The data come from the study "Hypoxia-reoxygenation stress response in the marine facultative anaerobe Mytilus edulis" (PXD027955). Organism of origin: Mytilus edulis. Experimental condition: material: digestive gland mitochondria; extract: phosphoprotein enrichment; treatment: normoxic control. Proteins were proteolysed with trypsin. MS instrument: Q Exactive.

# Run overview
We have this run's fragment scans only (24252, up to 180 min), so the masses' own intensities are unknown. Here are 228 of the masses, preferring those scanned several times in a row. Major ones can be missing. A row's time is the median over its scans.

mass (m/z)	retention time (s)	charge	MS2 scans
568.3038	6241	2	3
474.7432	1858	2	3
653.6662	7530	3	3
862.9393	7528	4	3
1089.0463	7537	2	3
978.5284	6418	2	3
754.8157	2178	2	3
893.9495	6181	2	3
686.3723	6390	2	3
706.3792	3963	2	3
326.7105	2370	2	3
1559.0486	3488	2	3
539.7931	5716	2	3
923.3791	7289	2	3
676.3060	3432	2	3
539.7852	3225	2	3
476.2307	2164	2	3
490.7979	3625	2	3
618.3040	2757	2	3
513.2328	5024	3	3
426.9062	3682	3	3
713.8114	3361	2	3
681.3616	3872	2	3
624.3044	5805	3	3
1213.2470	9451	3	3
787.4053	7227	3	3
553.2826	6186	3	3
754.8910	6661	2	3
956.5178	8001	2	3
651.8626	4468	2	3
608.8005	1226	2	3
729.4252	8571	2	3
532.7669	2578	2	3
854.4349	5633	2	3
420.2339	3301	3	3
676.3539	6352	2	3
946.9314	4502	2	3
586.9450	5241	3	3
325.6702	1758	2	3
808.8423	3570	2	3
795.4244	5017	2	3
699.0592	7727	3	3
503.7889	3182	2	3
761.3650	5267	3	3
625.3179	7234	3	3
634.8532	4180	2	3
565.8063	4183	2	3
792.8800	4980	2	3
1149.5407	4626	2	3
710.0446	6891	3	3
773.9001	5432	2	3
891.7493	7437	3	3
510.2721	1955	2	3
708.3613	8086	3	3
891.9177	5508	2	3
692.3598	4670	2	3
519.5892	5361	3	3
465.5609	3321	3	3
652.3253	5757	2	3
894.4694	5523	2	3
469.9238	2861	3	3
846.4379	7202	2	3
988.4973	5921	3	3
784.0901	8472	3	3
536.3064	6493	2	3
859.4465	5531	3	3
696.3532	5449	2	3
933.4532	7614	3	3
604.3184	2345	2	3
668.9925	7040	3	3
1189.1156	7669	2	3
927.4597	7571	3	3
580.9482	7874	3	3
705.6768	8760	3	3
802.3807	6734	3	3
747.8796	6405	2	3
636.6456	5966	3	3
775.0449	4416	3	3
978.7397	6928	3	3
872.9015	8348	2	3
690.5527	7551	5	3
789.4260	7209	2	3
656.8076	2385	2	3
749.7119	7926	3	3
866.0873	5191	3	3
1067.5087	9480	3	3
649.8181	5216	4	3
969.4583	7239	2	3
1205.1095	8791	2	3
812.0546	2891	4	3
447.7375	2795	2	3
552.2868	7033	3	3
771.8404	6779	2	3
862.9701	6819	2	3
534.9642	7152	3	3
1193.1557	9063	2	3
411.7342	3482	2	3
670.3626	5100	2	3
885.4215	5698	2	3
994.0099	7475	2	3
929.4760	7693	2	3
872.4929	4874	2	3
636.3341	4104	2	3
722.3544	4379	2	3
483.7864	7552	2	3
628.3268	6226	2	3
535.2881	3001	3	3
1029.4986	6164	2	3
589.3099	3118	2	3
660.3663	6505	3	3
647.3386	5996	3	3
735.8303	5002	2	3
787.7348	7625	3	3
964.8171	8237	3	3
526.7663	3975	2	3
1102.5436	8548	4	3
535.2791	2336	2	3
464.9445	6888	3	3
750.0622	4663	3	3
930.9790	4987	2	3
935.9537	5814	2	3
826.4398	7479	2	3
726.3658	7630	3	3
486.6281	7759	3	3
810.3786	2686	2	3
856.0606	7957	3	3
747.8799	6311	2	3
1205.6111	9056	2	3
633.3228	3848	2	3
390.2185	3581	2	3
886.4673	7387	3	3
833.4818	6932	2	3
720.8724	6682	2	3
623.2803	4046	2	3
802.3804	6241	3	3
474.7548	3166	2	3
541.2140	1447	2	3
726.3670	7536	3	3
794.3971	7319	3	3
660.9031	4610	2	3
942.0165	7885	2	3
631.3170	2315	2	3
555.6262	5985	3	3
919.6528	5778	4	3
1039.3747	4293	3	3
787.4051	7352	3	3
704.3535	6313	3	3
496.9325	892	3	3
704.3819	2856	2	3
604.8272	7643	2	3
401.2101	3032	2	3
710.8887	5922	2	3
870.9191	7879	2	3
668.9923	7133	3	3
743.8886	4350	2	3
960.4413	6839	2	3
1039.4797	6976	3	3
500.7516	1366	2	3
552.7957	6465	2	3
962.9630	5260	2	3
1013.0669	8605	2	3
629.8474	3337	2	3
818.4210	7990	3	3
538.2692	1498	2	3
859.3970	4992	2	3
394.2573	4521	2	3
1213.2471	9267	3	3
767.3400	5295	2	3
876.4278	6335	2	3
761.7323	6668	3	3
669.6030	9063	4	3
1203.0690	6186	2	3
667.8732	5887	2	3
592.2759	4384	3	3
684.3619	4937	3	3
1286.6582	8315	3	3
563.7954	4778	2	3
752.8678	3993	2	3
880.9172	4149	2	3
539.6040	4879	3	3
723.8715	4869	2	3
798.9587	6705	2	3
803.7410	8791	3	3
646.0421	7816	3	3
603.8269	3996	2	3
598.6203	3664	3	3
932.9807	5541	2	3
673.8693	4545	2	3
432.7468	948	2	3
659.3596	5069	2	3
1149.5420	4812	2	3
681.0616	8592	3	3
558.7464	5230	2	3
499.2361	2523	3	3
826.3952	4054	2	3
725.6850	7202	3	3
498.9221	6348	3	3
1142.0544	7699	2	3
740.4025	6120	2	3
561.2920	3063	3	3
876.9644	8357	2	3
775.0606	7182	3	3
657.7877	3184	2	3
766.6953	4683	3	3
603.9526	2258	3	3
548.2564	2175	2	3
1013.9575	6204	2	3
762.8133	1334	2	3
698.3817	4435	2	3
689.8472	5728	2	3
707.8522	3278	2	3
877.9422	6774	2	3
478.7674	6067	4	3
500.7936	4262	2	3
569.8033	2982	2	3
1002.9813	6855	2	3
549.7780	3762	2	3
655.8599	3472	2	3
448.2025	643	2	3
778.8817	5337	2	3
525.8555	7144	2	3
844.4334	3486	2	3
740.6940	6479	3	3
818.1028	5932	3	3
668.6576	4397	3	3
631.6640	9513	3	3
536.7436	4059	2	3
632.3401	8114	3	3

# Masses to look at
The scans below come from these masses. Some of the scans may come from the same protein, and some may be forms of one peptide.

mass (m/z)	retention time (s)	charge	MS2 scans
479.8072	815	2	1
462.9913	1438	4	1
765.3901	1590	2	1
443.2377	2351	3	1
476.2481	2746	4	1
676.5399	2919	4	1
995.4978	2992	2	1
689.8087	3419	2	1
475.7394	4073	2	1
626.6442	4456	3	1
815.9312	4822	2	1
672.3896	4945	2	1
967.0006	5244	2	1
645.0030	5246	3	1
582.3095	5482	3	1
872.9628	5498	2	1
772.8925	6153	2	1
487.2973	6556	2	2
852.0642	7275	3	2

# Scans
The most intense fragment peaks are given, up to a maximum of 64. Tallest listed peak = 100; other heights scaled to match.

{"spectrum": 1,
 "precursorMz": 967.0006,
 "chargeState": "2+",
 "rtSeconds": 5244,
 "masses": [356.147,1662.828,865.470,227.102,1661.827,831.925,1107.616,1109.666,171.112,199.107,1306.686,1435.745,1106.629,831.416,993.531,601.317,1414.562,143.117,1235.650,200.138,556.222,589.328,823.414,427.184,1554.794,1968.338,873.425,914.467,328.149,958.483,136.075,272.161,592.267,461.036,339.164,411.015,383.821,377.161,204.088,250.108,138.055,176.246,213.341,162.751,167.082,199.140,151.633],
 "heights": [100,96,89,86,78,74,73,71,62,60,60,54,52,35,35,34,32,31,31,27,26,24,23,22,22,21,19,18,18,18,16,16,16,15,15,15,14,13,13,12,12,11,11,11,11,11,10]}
Peaks accounted for:
  589.33 y5
  865.47 y7
  993.53 y8
  1106.63 y9
  1235.65 y10
  1306.69 y11
  1435.75 y12
  1661.83 y14
  831.42 y14^2+
  171.11 b2
  272.16 b3
  873.43 y15-NH3^2+
  143.12 a2
  958.48 parent-NH3^2+
  328.15 int. TPE
  356.15 int. PEE
  556.22 int. PEEAE
  136.08 imm Y
  1662.83 y14 isotope
ID: GLTPEEAELQYLENAKK
Certainty: very strong, 99%
From: Protein 4.1 homolog,Cytoskeletal protein 4.1,Band 4.1-like protein 1,Band 4.1-like protein 2,Protein 4.1,Band 4.1-like protein 3 (MEDL_32026, A0A8S3SC82)

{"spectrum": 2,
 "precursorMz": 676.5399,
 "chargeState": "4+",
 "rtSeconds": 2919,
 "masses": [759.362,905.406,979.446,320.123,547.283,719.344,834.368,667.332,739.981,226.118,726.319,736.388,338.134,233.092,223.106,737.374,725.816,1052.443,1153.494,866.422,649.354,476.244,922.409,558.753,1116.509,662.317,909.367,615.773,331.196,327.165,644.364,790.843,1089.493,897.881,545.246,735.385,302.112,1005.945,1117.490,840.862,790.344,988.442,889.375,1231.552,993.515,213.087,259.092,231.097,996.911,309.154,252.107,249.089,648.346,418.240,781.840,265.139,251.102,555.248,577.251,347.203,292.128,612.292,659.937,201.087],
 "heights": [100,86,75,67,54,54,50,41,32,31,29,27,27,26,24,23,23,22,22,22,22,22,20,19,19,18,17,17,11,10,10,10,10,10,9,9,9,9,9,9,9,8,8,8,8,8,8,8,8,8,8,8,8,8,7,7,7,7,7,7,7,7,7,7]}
Peaks accounted for:
  418.24 y3
  547.28 y4
  662.32 y5
  759.36 y6
  922.41 y7
  979.45 y8
  1116.51 y9
  558.75 y9^2+
  615.77 y10^2+
  725.82 y12^2+
  790.34 y13^2+
  840.86 y14^2+
  897.88 y15^2+
  251.10 b2
  338.13 b3
  909.37 b8
  265.14 y4-H2O^2+
  905.41 y7-NH3
  781.84 y13-NH3^2+
  889.38 y15-NH3^2+
  996.91 y17-NH3^2+
  233.09 b2-H2O
  320.12 b3-H2O
  223.11 a2
  213.09 int. PD
  226.12 int. PQ
  231.10 int. TE
  252.11 int. NH
  309.15 int. PQT-H2O
  327.17 int. PQT
  555.25 int. PQTNN
  726.32 y12^2+ isotope
  790.84 y13^2+ isotope
ID: YSSMPQTNNTEGYNHGYPDEKDR
Certainty: very strong, 99%
From: Protein 4.1 homolog,Cytoskeletal protein 4.1,Band 4.1-like protein 1,Band 4.1-like protein 2,Protein 4.1,Band 4.1-like protein 3 (MEDL_32026, A0A8S3SC82)

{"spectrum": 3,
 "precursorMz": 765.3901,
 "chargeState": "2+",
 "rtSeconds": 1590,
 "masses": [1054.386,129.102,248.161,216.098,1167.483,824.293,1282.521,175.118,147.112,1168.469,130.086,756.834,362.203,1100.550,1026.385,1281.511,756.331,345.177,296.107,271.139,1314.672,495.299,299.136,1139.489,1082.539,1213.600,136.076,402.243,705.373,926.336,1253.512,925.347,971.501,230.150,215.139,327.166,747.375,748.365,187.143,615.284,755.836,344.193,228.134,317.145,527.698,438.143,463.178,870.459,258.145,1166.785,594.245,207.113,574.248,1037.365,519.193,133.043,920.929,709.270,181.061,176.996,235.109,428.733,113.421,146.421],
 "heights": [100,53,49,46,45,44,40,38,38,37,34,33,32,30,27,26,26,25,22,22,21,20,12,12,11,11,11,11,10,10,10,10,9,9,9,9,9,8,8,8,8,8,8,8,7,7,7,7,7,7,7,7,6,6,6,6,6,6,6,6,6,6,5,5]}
Peaks accounted for:
  147.11 y1
  870.46 y7
  971.50 y8
  1100.55 y9
  1314.67 y11
  216.10 b2
  317.15 b3
  129.10 y1-H2O
  130.09 y1-NH3
  258.15 y2-H2O
  1082.54 y9-H2O
  299.14 b3-H2O
  136.08 imm Y
ID: SQTIETTTYKTEK
Certainty: very strong, 99%
From: Protein 4.1 homolog,Cytoskeletal protein 4.1,Band 4.1-like protein 1,Band 4.1-like protein 2,Protein 4.1,Band 4.1-like protein 3 (MEDL_32026, A0A8S3SC82)

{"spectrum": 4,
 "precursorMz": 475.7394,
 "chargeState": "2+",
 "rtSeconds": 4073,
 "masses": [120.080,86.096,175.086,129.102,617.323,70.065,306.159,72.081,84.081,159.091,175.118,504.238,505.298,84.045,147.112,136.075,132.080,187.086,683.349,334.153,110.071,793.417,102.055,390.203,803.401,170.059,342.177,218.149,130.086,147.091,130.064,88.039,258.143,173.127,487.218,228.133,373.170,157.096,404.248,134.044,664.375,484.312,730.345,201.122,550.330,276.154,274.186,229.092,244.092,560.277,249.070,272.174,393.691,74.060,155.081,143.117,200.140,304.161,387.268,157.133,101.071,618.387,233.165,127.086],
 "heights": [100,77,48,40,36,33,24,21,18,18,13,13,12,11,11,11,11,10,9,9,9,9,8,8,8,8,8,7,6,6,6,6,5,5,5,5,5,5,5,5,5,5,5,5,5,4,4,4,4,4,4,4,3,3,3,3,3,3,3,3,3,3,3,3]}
Peaks accounted for:
  147.11 y1
  276.15 y2
  504.24 y4
  617.32 y5
  803.40 y6
  334.15 b2
  129.10 y1-H2O
  130.09 y1-NH3
  258.14 y2-H2O
  373.17 y3-NH3
  393.69 y6-NH3^2+
  306.16 a2
  200.14 int. LN-CO
  228.13 int. LN
  229.09 int. NN
  244.09 int. NE
  342.18 int. LNN
  84.05 imm E-H2O
  84.08 imm K-NH3
  86.10 imm L/I
  102.06 imm E
  120.08 imm F
  159.09 imm W
ID: FWLNNEK
Certainty: very strong, 99%
From: Protein 4.1 homolog,Cytoskeletal protein 4.1,Band 4.1-like protein 1,Band 4.1-like protein 2,Protein 4.1,Band 4.1-like protein 3 (MEDL_32026, A0A8S3SC82)

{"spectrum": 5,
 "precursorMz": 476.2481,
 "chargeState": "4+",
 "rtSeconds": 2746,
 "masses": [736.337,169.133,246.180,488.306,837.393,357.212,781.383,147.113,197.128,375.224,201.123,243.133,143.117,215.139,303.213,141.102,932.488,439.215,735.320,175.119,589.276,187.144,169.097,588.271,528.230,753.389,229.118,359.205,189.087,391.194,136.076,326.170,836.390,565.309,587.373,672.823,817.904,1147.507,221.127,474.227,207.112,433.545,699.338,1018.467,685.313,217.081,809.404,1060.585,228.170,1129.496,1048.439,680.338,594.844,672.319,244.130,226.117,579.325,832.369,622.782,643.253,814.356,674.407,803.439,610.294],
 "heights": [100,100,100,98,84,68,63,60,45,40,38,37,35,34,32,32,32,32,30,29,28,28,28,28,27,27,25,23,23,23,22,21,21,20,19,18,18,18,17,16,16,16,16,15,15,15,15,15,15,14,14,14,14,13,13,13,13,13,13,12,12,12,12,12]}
Peaks accounted for:
  147.11 y1
  246.18 y2
  375.22 y3
  488.31 y4
  587.37 y5
  674.41 y6
  932.49 y8
  1060.59 y9
  594.84 y10^2+
  753.39 y13^2+
  817.90 y14^2+
  169.10 b2
  228.17 y2-H2O
  357.21 y3-H2O
  141.10 a2
  326.17 int. PVE
  528.23 int. PVESD
  643.25 int. PVESDD
ID: APVESDDKKEESVIEVK
Certainty: very strong, 99%
From: Protein 4.1 homolog,Cytoskeletal protein 4.1,Band 4.1-like protein 1,Band 4.1-like protein 2,Protein 4.1,Band 4.1-like protein 3 (MEDL_32026, A0A8S3SC82)

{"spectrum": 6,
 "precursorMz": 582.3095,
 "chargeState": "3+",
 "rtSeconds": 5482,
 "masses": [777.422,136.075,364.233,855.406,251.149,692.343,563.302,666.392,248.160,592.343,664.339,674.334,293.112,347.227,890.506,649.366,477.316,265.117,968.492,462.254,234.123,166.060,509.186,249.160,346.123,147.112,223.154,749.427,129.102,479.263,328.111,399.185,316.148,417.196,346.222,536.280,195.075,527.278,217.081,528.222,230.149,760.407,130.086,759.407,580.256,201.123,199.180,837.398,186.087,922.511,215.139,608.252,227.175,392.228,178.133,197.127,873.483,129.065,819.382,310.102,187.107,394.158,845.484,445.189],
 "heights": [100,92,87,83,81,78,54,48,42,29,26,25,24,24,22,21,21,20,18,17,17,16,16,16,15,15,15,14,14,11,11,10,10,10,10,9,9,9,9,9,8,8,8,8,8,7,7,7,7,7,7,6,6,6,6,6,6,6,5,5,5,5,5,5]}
Peaks accounted for:
  147.11 y1
  248.16 y2
  347.23 y3
  462.25 y4
  563.30 y5
  692.34 y6
  855.41 y7
  968.49 y8
  251.15 b2
  364.23 b3
  477.32 b4
  592.34 b5
  649.37 b6
  777.42 b7
  890.51 b8
  129.10 y1-H2O
  130.09 y1-NH3
  230.15 y2-H2O
  674.33 y6-H2O
  837.40 y7-H2O
  346.22 b3-H2O
  759.41 b7-H2O
  873.48 b8-NH3
  223.15 a2
  749.43 a7
  186.09 int. GQ
  199.18 int. LL-CO
  201.12 int. VT
  217.08 int. TD
  227.18 int. LL
  265.12 int. YE-CO
  293.11 int. YE
  316.15 int. TDV
  328.11 int. ETD-H2O
  346.12 int. ETD
  394.16 int. YET
  417.20 int. TDVT
  445.19 int. ETDV
  479.26 int. HLLD
  509.19 int. YETD
  136.08 imm Y
ID: IHLLDGQLYETDVTK
Certainty: very strong, 99%
From: Protein 4.1 homolog,Cytoskeletal protein 4.1,Band 4.1-like protein 1,Band 4.1-like protein 2,Protein 4.1,Band 4.1-like protein 3 (MEDL_32026, A0A8S3SC82)

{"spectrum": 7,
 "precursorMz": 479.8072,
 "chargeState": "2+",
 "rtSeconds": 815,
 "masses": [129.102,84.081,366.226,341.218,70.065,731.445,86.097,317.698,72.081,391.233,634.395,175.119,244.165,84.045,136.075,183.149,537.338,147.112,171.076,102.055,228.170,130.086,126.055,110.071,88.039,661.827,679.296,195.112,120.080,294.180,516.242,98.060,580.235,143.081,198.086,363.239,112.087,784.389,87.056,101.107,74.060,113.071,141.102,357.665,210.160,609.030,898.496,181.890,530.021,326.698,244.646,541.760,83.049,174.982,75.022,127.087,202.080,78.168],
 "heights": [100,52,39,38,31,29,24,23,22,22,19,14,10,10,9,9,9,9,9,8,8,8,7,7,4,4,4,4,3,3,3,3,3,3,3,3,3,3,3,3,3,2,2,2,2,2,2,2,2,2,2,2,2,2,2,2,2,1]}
Peaks accounted for:
  147.11 y1
  244.17 y2
  341.22 y3
  537.34 y5
  634.40 y6
  317.70 y6^2+
  731.45 y7
  366.23 y7^2+
  228.17 b2
  129.10 y1-H2O
  130.09 y1-NH3
  210.16 b2-H2O
  101.11 a1
  195.11 int. PP
  294.18 int. VPP
  391.23 int. VPPP
  70.07 imm P
  72.08 imm V
  84.08 imm K-NH3
ID: KVPPPVPPK
Certainty: very strong, 99%
From: Protein 4.1 homolog,Cytoskeletal protein 4.1,Band 4.1-like protein 1,Band 4.1-like protein 2,Protein 4.1,Band 4.1-like protein 3 (MEDL_32026, A0A8S3SC82)

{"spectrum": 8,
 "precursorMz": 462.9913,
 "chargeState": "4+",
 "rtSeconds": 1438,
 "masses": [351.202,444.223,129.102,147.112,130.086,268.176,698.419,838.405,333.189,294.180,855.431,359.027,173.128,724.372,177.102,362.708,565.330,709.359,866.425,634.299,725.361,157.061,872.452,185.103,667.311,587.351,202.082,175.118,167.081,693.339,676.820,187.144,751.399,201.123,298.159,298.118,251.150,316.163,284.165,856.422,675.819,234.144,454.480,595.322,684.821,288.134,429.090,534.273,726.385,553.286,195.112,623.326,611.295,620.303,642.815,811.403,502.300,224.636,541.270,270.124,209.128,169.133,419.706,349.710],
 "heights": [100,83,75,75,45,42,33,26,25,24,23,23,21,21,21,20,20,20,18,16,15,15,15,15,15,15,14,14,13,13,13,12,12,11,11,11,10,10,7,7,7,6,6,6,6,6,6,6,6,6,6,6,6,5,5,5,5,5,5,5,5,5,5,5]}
Peaks accounted for:
  147.11 y1
  294.18 y2
  351.20 y3
  565.33 y5
  751.40 y7
  866.43 y8
  726.39 b6
  855.43 b7
  642.82 b11^2+
  693.34 b12^2+
  129.10 y1-H2O
  130.09 y1-NH3
  333.19 y3-H2O
  553.29 y10-H2O^2+
  268.18 b2-NH3
  595.32 b5-NH3
  298.16 b5-NH3^2+
  709.36 b6-NH3
  838.41 b7-NH3
  419.71 b7-NH3^2+
  541.27 b9-NH3^2+
  634.30 b11-NH3^2+
  684.82 b12-NH3^2+
ID: KRPTENEKDGETIGFK
Certainty: very strong, 99%
From: Protein 4.1 homolog,Cytoskeletal protein 4.1,Band 4.1-like protein 1,Band 4.1-like protein 2,Protein 4.1,Band 4.1-like protein 3 (MEDL_32026, A0A8S3SC82)

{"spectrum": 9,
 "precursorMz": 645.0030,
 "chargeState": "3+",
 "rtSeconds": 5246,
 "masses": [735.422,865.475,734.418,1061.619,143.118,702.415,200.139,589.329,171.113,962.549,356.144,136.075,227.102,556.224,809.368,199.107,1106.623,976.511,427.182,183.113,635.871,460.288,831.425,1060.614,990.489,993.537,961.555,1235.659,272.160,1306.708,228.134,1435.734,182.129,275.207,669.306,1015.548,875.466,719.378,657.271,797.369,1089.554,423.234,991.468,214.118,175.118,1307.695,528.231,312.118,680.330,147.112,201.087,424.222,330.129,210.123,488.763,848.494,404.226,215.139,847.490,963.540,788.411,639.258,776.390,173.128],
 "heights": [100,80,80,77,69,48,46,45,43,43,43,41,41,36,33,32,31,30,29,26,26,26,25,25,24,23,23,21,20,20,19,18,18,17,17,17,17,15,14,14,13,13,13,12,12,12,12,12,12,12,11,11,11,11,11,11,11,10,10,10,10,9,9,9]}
Same neutral mass as scan 1, in a different charge state and at about the same time. Shared peaks include that scan's y5, y7, y8, y9, y10, y11, y12 and y14^2+.
Peaks accounted for:
  147.11 y1
  275.21 y2
  460.29 y4
  589.33 y5
  702.42 y6
  865.48 y7
  993.54 y8
  1106.62 y9
  1235.66 y10
  1306.71 y11
  1435.73 y12
  831.43 y14^2+
  171.11 b2
  272.16 b3
  976.51 y8-NH3
  488.76 y8-NH3^2+
  680.33 b7-H2O
  809.37 b8-H2O
  143.12 a2
  312.12 int. EEA-H2O
  330.13 int. EEA
  356.14 int. PEE
  427.18 int. PEEA
  556.22 int. PEEAE
  669.31 int. PEEAEL
  136.08 imm Y
ID: GLTPEEAELQYLENAKK
Certainty: very strong, 99%
From: Protein 4.1 homolog,Cytoskeletal protein 4.1,Band 4.1-like protein 1,Band 4.1-like protein 2,Protein 4.1,Band 4.1-like protein 3 (MEDL_32026, A0A8S3SC82)

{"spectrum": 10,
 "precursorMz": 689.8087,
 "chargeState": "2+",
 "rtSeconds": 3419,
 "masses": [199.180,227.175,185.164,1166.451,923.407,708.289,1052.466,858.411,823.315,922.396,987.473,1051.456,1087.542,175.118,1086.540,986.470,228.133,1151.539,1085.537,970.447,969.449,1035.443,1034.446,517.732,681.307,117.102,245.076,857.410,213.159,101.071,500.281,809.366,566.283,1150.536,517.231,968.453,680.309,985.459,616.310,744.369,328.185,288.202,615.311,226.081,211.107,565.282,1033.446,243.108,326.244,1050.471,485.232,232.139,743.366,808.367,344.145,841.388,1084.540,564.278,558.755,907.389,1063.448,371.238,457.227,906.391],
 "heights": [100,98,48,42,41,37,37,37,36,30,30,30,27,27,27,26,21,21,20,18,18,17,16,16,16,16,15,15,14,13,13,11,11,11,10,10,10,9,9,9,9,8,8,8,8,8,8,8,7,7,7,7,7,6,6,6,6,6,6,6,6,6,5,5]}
Peaks accounted for:
  175.12 y1
  232.14 y2
  708.29 y6
  823.32 y7
  1166.45 y10
  213.16 b2
  328.19 b3
  457.23 b4
  185.16 a2
  344.15 int. DEV
ID: VIDEVDGC(+57.02)C(+57.02)VGR
Certainty: very strong, 99%
From: Protein 4.1 homolog,Cytoskeletal protein 4.1,Band 4.1-like protein 1,Band 4.1-like protein 2,Protein 4.1,Band 4.1-like protein 3 (MEDL_32026, A0A8S3SC82)

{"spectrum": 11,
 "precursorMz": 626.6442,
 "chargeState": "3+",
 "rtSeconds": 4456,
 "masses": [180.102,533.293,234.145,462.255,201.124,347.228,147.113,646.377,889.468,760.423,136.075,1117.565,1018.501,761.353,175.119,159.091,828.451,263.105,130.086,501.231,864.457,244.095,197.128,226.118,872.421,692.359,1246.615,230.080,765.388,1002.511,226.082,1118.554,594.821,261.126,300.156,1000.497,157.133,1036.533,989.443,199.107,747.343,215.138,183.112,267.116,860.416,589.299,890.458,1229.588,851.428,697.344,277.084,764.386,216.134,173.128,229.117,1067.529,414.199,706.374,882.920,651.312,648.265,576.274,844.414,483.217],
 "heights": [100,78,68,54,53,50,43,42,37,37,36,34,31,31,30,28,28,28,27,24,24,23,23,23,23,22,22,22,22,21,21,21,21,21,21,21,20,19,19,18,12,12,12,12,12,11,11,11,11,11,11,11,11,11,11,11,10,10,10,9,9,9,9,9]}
Peaks accounted for:
  147.11 y1
  234.15 y2
  347.23 y3
  462.26 y4
  533.29 y5
  646.38 y6
  760.42 y7
  889.47 y8
  1018.50 y9
  1117.57 y10
  1246.62 y11
  882.92 y15^2+
  261.13 b2
  761.35 b6
  860.42 b7
  130.09 y1-NH3
  216.13 y2-H2O
  1000.50 y9-H2O
  1229.59 y11-NH3
  197.13 b2-CH4SO
  173.13 int. LS-CO
  183.11 int. LS-H2O
  201.12 int. LS
  229.12 int. EV
  277.08 int. M(+15.99)E
  300.16 int. LAD
  414.20 int. NLAD
  501.23 int. ENKE
ID: IM(+15.99)ENKEVEENLADLSK
Certainty: very strong, 99%
From: Protein 4.1 homolog,Cytoskeletal protein 4.1,Band 4.1-like protein 1,Band 4.1-like protein 2,Protein 4.1,Band 4.1-like protein 3 (MEDL_32026, A0A8S3SC82)

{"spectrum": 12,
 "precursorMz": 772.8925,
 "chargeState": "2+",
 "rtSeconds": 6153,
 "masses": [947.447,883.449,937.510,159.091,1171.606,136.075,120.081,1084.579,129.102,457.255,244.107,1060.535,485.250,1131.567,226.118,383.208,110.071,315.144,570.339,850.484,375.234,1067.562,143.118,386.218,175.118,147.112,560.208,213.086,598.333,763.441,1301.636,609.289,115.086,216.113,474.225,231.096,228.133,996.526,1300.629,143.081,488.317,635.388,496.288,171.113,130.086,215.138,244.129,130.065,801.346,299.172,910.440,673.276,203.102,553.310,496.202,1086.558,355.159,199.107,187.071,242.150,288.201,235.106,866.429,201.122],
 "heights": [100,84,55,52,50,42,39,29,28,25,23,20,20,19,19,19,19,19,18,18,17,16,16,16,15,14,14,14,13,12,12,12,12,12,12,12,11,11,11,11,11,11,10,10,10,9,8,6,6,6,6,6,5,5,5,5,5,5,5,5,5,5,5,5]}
Peaks accounted for:
  147.11 y1
  947.45 y8
  474.23 y8^2+
  1060.54 y9
  1131.57 y10
  171.11 b2
  228.13 b3
  485.25 b5
  598.33 b6
  129.10 y1-H2O
  130.09 y1-NH3
  883.45 y8-CH4SO
  996.53 y9-CH4SO
  1300.63 y11-NH3
  143.12 a2
  457.26 a5
  570.34 a6
  315.14 int. GWA
  159.09 imm W
  1301.64 y11-NH3 isotope
ID: GLGWALPGM(+15.99)EELQK
Certainty: strong, 90%
From: Protein 4.1 homolog,Cytoskeletal protein 4.1,Band 4.1-like protein 1,Band 4.1-like protein 2,Protein 4.1,Band 4.1-like protein 3 (MEDL_32026, A0A8S3SC82)
Probable second peptide in the scan: AATESFSSQFLSLR [z=2] - b2 143.08, y1 175.12, b3 244.13, y2 288.20, y3 375.23, y4 488.32, y5 635.39, y6 763.44, y8 937.51, y9 1084.58, y10 1171.61

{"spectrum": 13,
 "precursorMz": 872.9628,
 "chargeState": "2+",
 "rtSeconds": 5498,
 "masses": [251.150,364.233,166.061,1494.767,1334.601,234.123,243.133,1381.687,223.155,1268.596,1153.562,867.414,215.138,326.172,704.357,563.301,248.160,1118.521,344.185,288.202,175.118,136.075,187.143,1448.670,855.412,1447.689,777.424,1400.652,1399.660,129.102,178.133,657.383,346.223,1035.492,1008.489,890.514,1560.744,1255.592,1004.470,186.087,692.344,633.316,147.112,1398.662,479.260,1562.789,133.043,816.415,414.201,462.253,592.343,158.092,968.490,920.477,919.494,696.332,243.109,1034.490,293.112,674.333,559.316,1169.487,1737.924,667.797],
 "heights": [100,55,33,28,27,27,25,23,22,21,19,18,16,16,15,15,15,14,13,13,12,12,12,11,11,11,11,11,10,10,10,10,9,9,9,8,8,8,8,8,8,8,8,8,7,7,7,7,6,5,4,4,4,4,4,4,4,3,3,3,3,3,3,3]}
The same neutral mass as scan 6, at another charge and at about the same time. The peaks in common include scan 6's b8, y1, y2, y4, y5, y6, y7 and y8.
Peaks accounted for:
  147.11 y1
  248.16 y2
  462.25 y4
  563.30 y5
  692.34 y6
  855.41 y7
  968.49 y8
  1153.56 y10
  1268.60 y11
  1381.69 y12
  1494.77 y13
  816.42 y14^2+
  251.15 b2
  364.23 b3
  592.34 b5
  777.42 b7
  890.51 b8
  129.10 y1-H2O
  674.33 y6-H2O
  346.22 b3-H2O
  223.16 a2
  158.09 int. GQ-CO
  186.09 int. GQ
  293.11 int. YE
  479.26 int. HLLD
  136.08 imm Y
ID: IHLLDGQLYETDVTK
Certainty: very strong, 99%
From: Protein 4.1 homolog,Cytoskeletal protein 4.1,Band 4.1-like protein 1,Band 4.1-like protein 2,Protein 4.1,Band 4.1-like protein 3 (MEDL_32026, A0A8S3SC82)
Probable second peptide in the scan: IETIEQTGGQLISENHYASEEIR [z=3] - y1 175.12, b2 243.13, y2 288.20, y5 633.32, y6 704.36, y7 867.41, y8 1004.47, y9 1118.52, y11 1334.60

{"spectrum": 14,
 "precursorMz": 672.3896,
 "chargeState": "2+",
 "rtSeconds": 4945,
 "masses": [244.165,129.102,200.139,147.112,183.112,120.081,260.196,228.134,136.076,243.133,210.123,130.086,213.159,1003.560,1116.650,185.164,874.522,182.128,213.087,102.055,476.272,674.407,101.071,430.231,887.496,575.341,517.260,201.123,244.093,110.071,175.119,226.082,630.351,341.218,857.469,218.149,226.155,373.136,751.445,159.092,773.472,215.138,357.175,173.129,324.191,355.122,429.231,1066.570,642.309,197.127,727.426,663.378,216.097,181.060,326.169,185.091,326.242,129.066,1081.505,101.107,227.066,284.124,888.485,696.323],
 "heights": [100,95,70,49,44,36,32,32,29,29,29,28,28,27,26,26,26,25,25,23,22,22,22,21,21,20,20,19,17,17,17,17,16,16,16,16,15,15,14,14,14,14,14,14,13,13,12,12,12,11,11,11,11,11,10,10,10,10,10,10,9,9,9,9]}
Peaks accounted for:
  147.11 y1
  260.20 y2
  476.27 y4
  575.34 y5
  674.41 y6
  773.47 y7
  874.52 y8
  1003.56 y9
  1116.65 y10
  228.13 b2
  341.22 b3
  129.10 y1-H2O
  130.09 y1-NH3
  210.12 b2-H2O
  324.19 b3-NH3
  1066.57 b10-H2O
  101.07 a1
  200.14 a2
  429.23 int. ETVV
  101.11 imm K
  102.06 imm E
ID: QVIETVVVTDIK
Certainty: very strong, 99%
From: Protein 4.1 homolog,Cytoskeletal protein 4.1,Band 4.1-like protein 1,Band 4.1-like protein 2,Protein 4.1,Band 4.1-like protein 3 (MEDL_32026, A0A8S3SC82)

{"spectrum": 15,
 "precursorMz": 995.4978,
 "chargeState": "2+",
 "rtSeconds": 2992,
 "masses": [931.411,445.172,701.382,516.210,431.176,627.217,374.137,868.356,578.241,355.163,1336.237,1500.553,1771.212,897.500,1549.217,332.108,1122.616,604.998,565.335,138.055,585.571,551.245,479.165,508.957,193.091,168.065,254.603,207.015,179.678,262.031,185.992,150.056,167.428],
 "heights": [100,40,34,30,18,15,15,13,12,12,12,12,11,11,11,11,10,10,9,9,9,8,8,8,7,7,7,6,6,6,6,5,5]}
Peaks accounted for:
  701.38 y6
  897.50 y8
  1122.62 y10
  627.22 b5
  868.36 b7
ID: EAEHC(+57.02)IQPQPVPQEVTK
Certainty: strong, 90%
From: Protein 4.1 homolog,Cytoskeletal protein 4.1,Band 4.1-like protein 1,Band 4.1-like protein 2,Protein 4.1,Band 4.1-like protein 3 (MEDL_32026, A0A8S3SC82)

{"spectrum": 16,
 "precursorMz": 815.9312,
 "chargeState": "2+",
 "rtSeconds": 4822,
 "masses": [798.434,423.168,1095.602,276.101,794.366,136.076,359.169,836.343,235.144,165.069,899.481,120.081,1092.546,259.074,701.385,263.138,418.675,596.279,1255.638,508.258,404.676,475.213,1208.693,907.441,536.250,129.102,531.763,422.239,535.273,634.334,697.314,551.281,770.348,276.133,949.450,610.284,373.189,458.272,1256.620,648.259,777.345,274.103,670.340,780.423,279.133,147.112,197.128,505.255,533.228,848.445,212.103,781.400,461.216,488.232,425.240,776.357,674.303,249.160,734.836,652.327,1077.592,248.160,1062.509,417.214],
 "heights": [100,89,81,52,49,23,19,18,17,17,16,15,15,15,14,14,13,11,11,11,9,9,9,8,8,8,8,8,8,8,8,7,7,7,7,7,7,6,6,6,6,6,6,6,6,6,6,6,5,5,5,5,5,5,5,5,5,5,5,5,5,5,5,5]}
Peaks accounted for:
  147.11 y1
  248.16 y2
  505.26 y4
  701.39 y6
  798.43 y7
  899.48 y8
  1095.60 y10
  1208.69 y11
  276.10 b2
  423.17 b3
  536.25 b4
  129.10 y1-H2O
  488.23 y4-NH3
  780.42 y7-H2O
  781.40 y7-NH3
  1077.59 y10-H2O
  212.10 b2-CH4SO
  259.07 b2-NH3
  359.17 b3-CH4SO
  508.26 a4
  197.13 int. PV
  276.13 int. QF
  422.24 int. PPVQ
  551.28 int. PPVQE
  652.33 int. PPVQET
  120.08 imm F
ID: M(+15.99)QFIPVTPPVQETK
Certainty: very strong, 99%
From: Protein 4.1 homolog,Cytoskeletal protein 4.1,Band 4.1-like protein 1,Band 4.1-like protein 2,Protein 4.1,Band 4.1-like protein 3 (MEDL_32026, A0A8S3SC82)

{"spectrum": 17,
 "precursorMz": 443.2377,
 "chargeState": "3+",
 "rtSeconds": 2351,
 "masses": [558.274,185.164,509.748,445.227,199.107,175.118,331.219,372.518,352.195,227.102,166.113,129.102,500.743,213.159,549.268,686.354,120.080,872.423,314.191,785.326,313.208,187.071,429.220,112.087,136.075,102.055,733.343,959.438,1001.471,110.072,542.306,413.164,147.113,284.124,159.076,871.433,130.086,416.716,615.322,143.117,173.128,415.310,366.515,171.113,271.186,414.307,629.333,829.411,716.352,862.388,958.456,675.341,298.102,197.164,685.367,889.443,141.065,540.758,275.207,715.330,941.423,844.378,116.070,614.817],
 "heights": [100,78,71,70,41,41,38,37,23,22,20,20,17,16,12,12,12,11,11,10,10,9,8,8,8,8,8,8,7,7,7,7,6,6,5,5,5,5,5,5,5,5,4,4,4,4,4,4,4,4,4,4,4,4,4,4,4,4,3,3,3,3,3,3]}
Peaks accounted for:
  175.12 y1
  331.22 y2
  166.11 y2^2+
  352.20 y6^2+
  416.72 y7^2+
  889.44 y8
  445.23 y8^2+
  509.75 y9^2+
  558.27 y10^2+
  372.52 y10^3+
  614.82 y11^2+
  213.16 b2
  313.21 y2-H2O
  314.19 y2-NH3
  429.22 y3-NH3
  542.31 y4-NH3
  629.33 y5-NH3
  685.37 y6-H2O
  686.35 y6-NH3
  871.43 y8-H2O
  872.42 y8-NH3
  1001.47 y9-NH3
  500.74 y9-H2O^2+
  549.27 y10-H2O^2+
  185.16 a2
  159.08 int. EG-CO
  187.07 int. EG
  199.11 int. PE-CO
  227.10 int. PE
  284.12 int. PEG
  413.16 int. PEGE
  102.06 imm E
  112.09 imm R-NH3
ID: VLPEGEGSIDRR
Certainty: very strong, 99%
From: Protein 4.1 homolog,Cytoskeletal protein 4.1,Band 4.1-like protein 1,Band 4.1-like protein 2,Protein 4.1,Band 4.1-like protein 3 (MEDL_32026, A0A8S3SC82)

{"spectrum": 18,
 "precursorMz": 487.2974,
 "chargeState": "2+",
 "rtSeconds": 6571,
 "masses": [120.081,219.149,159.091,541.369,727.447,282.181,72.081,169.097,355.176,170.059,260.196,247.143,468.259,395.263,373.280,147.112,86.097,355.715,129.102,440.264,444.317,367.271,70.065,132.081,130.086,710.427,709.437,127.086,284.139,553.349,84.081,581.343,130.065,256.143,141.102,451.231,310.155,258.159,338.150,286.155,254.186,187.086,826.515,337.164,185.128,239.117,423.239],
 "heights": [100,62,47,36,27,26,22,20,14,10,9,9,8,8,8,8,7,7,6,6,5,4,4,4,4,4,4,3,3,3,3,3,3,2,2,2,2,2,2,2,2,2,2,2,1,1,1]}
Peaks accounted for:
  147.11 y1
  260.20 y2
  373.28 y3
  444.32 y4
  541.37 y5
  727.45 y6
  826.52 y7
  247.14 b2
  129.10 y1-H2O
  130.09 y1-NH3
  710.43 y6-NH3
  355.72 y6-NH3^2+
  219.15 a2
  141.10 int. PA-CO
  169.10 int. PA
  185.13 int. AI
  256.14 int. WP-CO
  258.16 int. VW-CO
  282.18 int. PAI
  284.14 int. WP
  286.16 int. VW
  355.18 int. WPA
  395.26 int. PAIL
  468.26 int. WPAI
  70.07 imm P
  72.08 imm V
  84.08 imm K-NH3
  86.10 imm L/I
  120.08 imm F
  159.09 imm W
ID: FVWPAILK
Certainty: very strong, 99%
From: Protein 4.1 homolog,Cytoskeletal protein 4.1,Band 4.1-like protein 1,Band 4.1-like protein 2,Protein 4.1,Band 4.1-like protein 3 (MEDL_32026, A0A8S3SC82)

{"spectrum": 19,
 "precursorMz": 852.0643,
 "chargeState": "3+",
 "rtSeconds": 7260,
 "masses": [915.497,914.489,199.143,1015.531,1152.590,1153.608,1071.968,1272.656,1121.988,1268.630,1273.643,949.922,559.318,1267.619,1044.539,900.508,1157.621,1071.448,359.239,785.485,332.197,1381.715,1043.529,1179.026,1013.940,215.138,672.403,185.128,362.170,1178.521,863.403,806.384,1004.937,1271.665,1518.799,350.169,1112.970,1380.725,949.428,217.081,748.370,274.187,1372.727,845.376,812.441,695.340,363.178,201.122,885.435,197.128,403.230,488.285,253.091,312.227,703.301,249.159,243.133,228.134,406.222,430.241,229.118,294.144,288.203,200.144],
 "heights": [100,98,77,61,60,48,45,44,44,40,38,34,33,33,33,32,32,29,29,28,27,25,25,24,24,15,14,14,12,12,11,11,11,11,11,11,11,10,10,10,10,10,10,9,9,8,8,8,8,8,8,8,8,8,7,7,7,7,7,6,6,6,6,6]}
Peaks accounted for:
  288.20 y2
  359.24 y3
  488.29 y4
  559.32 y5
  672.40 y6
  785.49 y7
  900.51 y8
  1015.53 y9
  1152.59 y10
  1267.62 y11
  1380.73 y12
  748.37 y13^2+
  863.40 y15^2+
  949.43 y17^2+
  1013.94 y18^2+
  1071.45 y19^2+
  1121.99 y20^2+
  1178.52 y21^2+
  199.14 b2
  312.23 b3
  1004.94 y18-H2O^2+
  1112.97 y20-H2O^2+
  1179.03 y21^2+ isotope
  1268.63 y11 isotope
ID: VVITDEGDDDDLDHDDLLAEAIR
Certainty: very strong, 99%
From: Protein 4.1 homolog,Cytoskeletal protein 4.1,Band 4.1-like protein 1,Band 4.1-like protein 2,Protein 4.1,Band 4.1-like protein 3 (MEDL_32026, A0A8S3SC82)
Probable second peptide in the scan: AIFVDLEPTVVDEVR [z=2] - b2 185.13, y2 274.19, b3 332.20, y3 403.23, y8 914.49, y9 1043.53

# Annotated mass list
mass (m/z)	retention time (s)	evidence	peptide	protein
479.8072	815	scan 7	KVPPPVPPK	Protein 4.1 homolog,Cytoskeletal protein 4.1,Band 4.1-like protein 1,Band 4.1-like protein 2,Protein 4.1,Band 4.1-like protein 3 (A0A8S3SC82)
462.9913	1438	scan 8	KRPTENEKDGETIGFK	Protein 4.1 homolog,Cytoskeletal protein 4.1,Band 4.1-like protein 1,Band 4.1-like protein 2,Protein 4.1,Band 4.1-like protein 3 (A0A8S3SC82)
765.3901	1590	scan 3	SQTIETTTYKTEK	Protein 4.1 homolog,Cytoskeletal protein 4.1,Band 4.1-like protein 1,Band 4.1-like protein 2,Protein 4.1,Band 4.1-like protein 3 (A0A8S3SC82)
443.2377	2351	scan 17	VLPEGEGSIDRR	Protein 4.1 homolog,Cytoskeletal protein 4.1,Band 4.1-like protein 1,Band 4.1-like protein 2,Protein 4.1,Band 4.1-like protein 3 (A0A8S3SC82)
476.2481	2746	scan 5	APVESDDKKEESVIEVK	Protein 4.1 homolog,Cytoskeletal protein 4.1,Band 4.1-like protein 1,Band 4.1-like protein 2,Protein 4.1,Band 4.1-like protein 3 (A0A8S3SC82)
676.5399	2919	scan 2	YSSMPQTNNTEGYNHGYPDEKDR	Protein 4.1 homolog,Cytoskeletal protein 4.1,Band 4.1-like protein 1,Band 4.1-like protein 2,Protein 4.1,Band 4.1-like protein 3 (A0A8S3SC82)
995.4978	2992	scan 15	EAEHC(+57.02)IQPQPVPQEVTK	Protein 4.1 homolog,Cytoskeletal protein 4.1,Band 4.1-like protein 1,Band 4.1-like protein 2,Protein 4.1,Band 4.1-like protein 3 (A0A8S3SC82)
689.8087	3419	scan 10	VIDEVDGC(+57.02)C(+57.02)VGR	Protein 4.1 homolog,Cytoskeletal protein 4.1,Band 4.1-like protein 1,Band 4.1-like protein 2,Protein 4.1,Band 4.1-like protein 3 (A0A8S3SC82)
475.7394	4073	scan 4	FWLNNEK	Protein 4.1 homolog,Cytoskeletal protein 4.1,Band 4.1-like protein 1,Band 4.1-like protein 2,Protein 4.1,Band 4.1-like protein 3 (A0A8S3SC82)
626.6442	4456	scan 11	IM(+15.99)ENKEVEENLADLSK	Protein 4.1 homolog,Cytoskeletal protein 4.1,Band 4.1-like protein 1,Band 4.1-like protein 2,Protein 4.1,Band 4.1-like protein 3 (A0A8S3SC82)
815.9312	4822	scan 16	M(+15.99)QFIPVTPPVQETK	Protein 4.1 homolog,Cytoskeletal protein 4.1,Band 4.1-like protein 1,Band 4.1-like protein 2,Protein 4.1,Band 4.1-like protein 3 (A0A8S3SC82)
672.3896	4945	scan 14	QVIETVVVTDIK	Protein 4.1 homolog,Cytoskeletal protein 4.1,Band 4.1-like protein 1,Band 4.1-like protein 2,Protein 4.1,Band 4.1-like protein 3 (A0A8S3SC82)
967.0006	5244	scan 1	GLTPEEAELQYLENAKK	Protein 4.1 homolog,Cytoskeletal protein 4.1,Band 4.1-like protein 1,Band 4.1-like protein 2,Protein 4.1,Band 4.1-like protein 3 (A0A8S3SC82)
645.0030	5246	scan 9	GLTPEEAELQYLENAKK	Protein 4.1 homolog,Cytoskeletal protein 4.1,Band 4.1-like protein 1,Band 4.1-like protein 2,Protein 4.1,Band 4.1-like protein 3 (A0A8S3SC82)
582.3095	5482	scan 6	IHLLDGQLYETDVTK	Protein 4.1 homolog,Cytoskeletal protein 4.1,Band 4.1-like protein 1,Band 4.1-like protein 2,Protein 4.1,Band 4.1-like protein 3 (A0A8S3SC82)
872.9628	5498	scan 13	IHLLDGQLYETDVTK	Protein 4.1 homolog,Cytoskeletal protein 4.1,Band 4.1-like protein 1,Band 4.1-like protein 2,Protein 4.1,Band 4.1-like protein 3 (A0A8S3SC82)
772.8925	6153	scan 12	GLGWALPGM(+15.99)EELQK	Protein 4.1 homolog,Cytoskeletal protein 4.1,Band 4.1-like protein 1,Band 4.1-like protein 2,Protein 4.1,Band 4.1-like protein 3 (A0A8S3SC82)
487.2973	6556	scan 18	FVWPAILK	Protein 4.1 homolog,Cytoskeletal protein 4.1,Band 4.1-like protein 1,Band 4.1-like protein 2,Protein 4.1,Band 4.1-like protein 3 (A0A8S3SC82)
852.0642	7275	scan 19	VVITDEGDDDDLDHDDLLAEAIR	Protein 4.1 homolog,Cytoskeletal protein 4.1,Band 4.1-like protein 1,Band 4.1-like protein 2,Protein 4.1,Band 4.1-like protein 3 (A0A8S3SC82)

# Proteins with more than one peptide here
- Scans 1, 2, 3, 4, 5, 6, 7, 8, 9, 10, 11, 12, 13, 14, 15, 16, 17, 18 and 19: 17 peptides of Protein 4.1 homolog,Cytoskeletal protein 4.1,Band 4.1-like protein 1,Band 4.1-like protein 2,Protein 4.1,Band 4.1-like protein 3 (MEDL_32026, A0A8S3SC82). These scans cover residues 89-105, 222-236, 270-276, 388-404, 440-447, 459-474, 545-567, 843-854, 882-897, 1200-1211, 1236-1252, 1548-1561, 1626-1651, 1676-1684, 1761-1773 and 1785-1807 of its 1837 residues.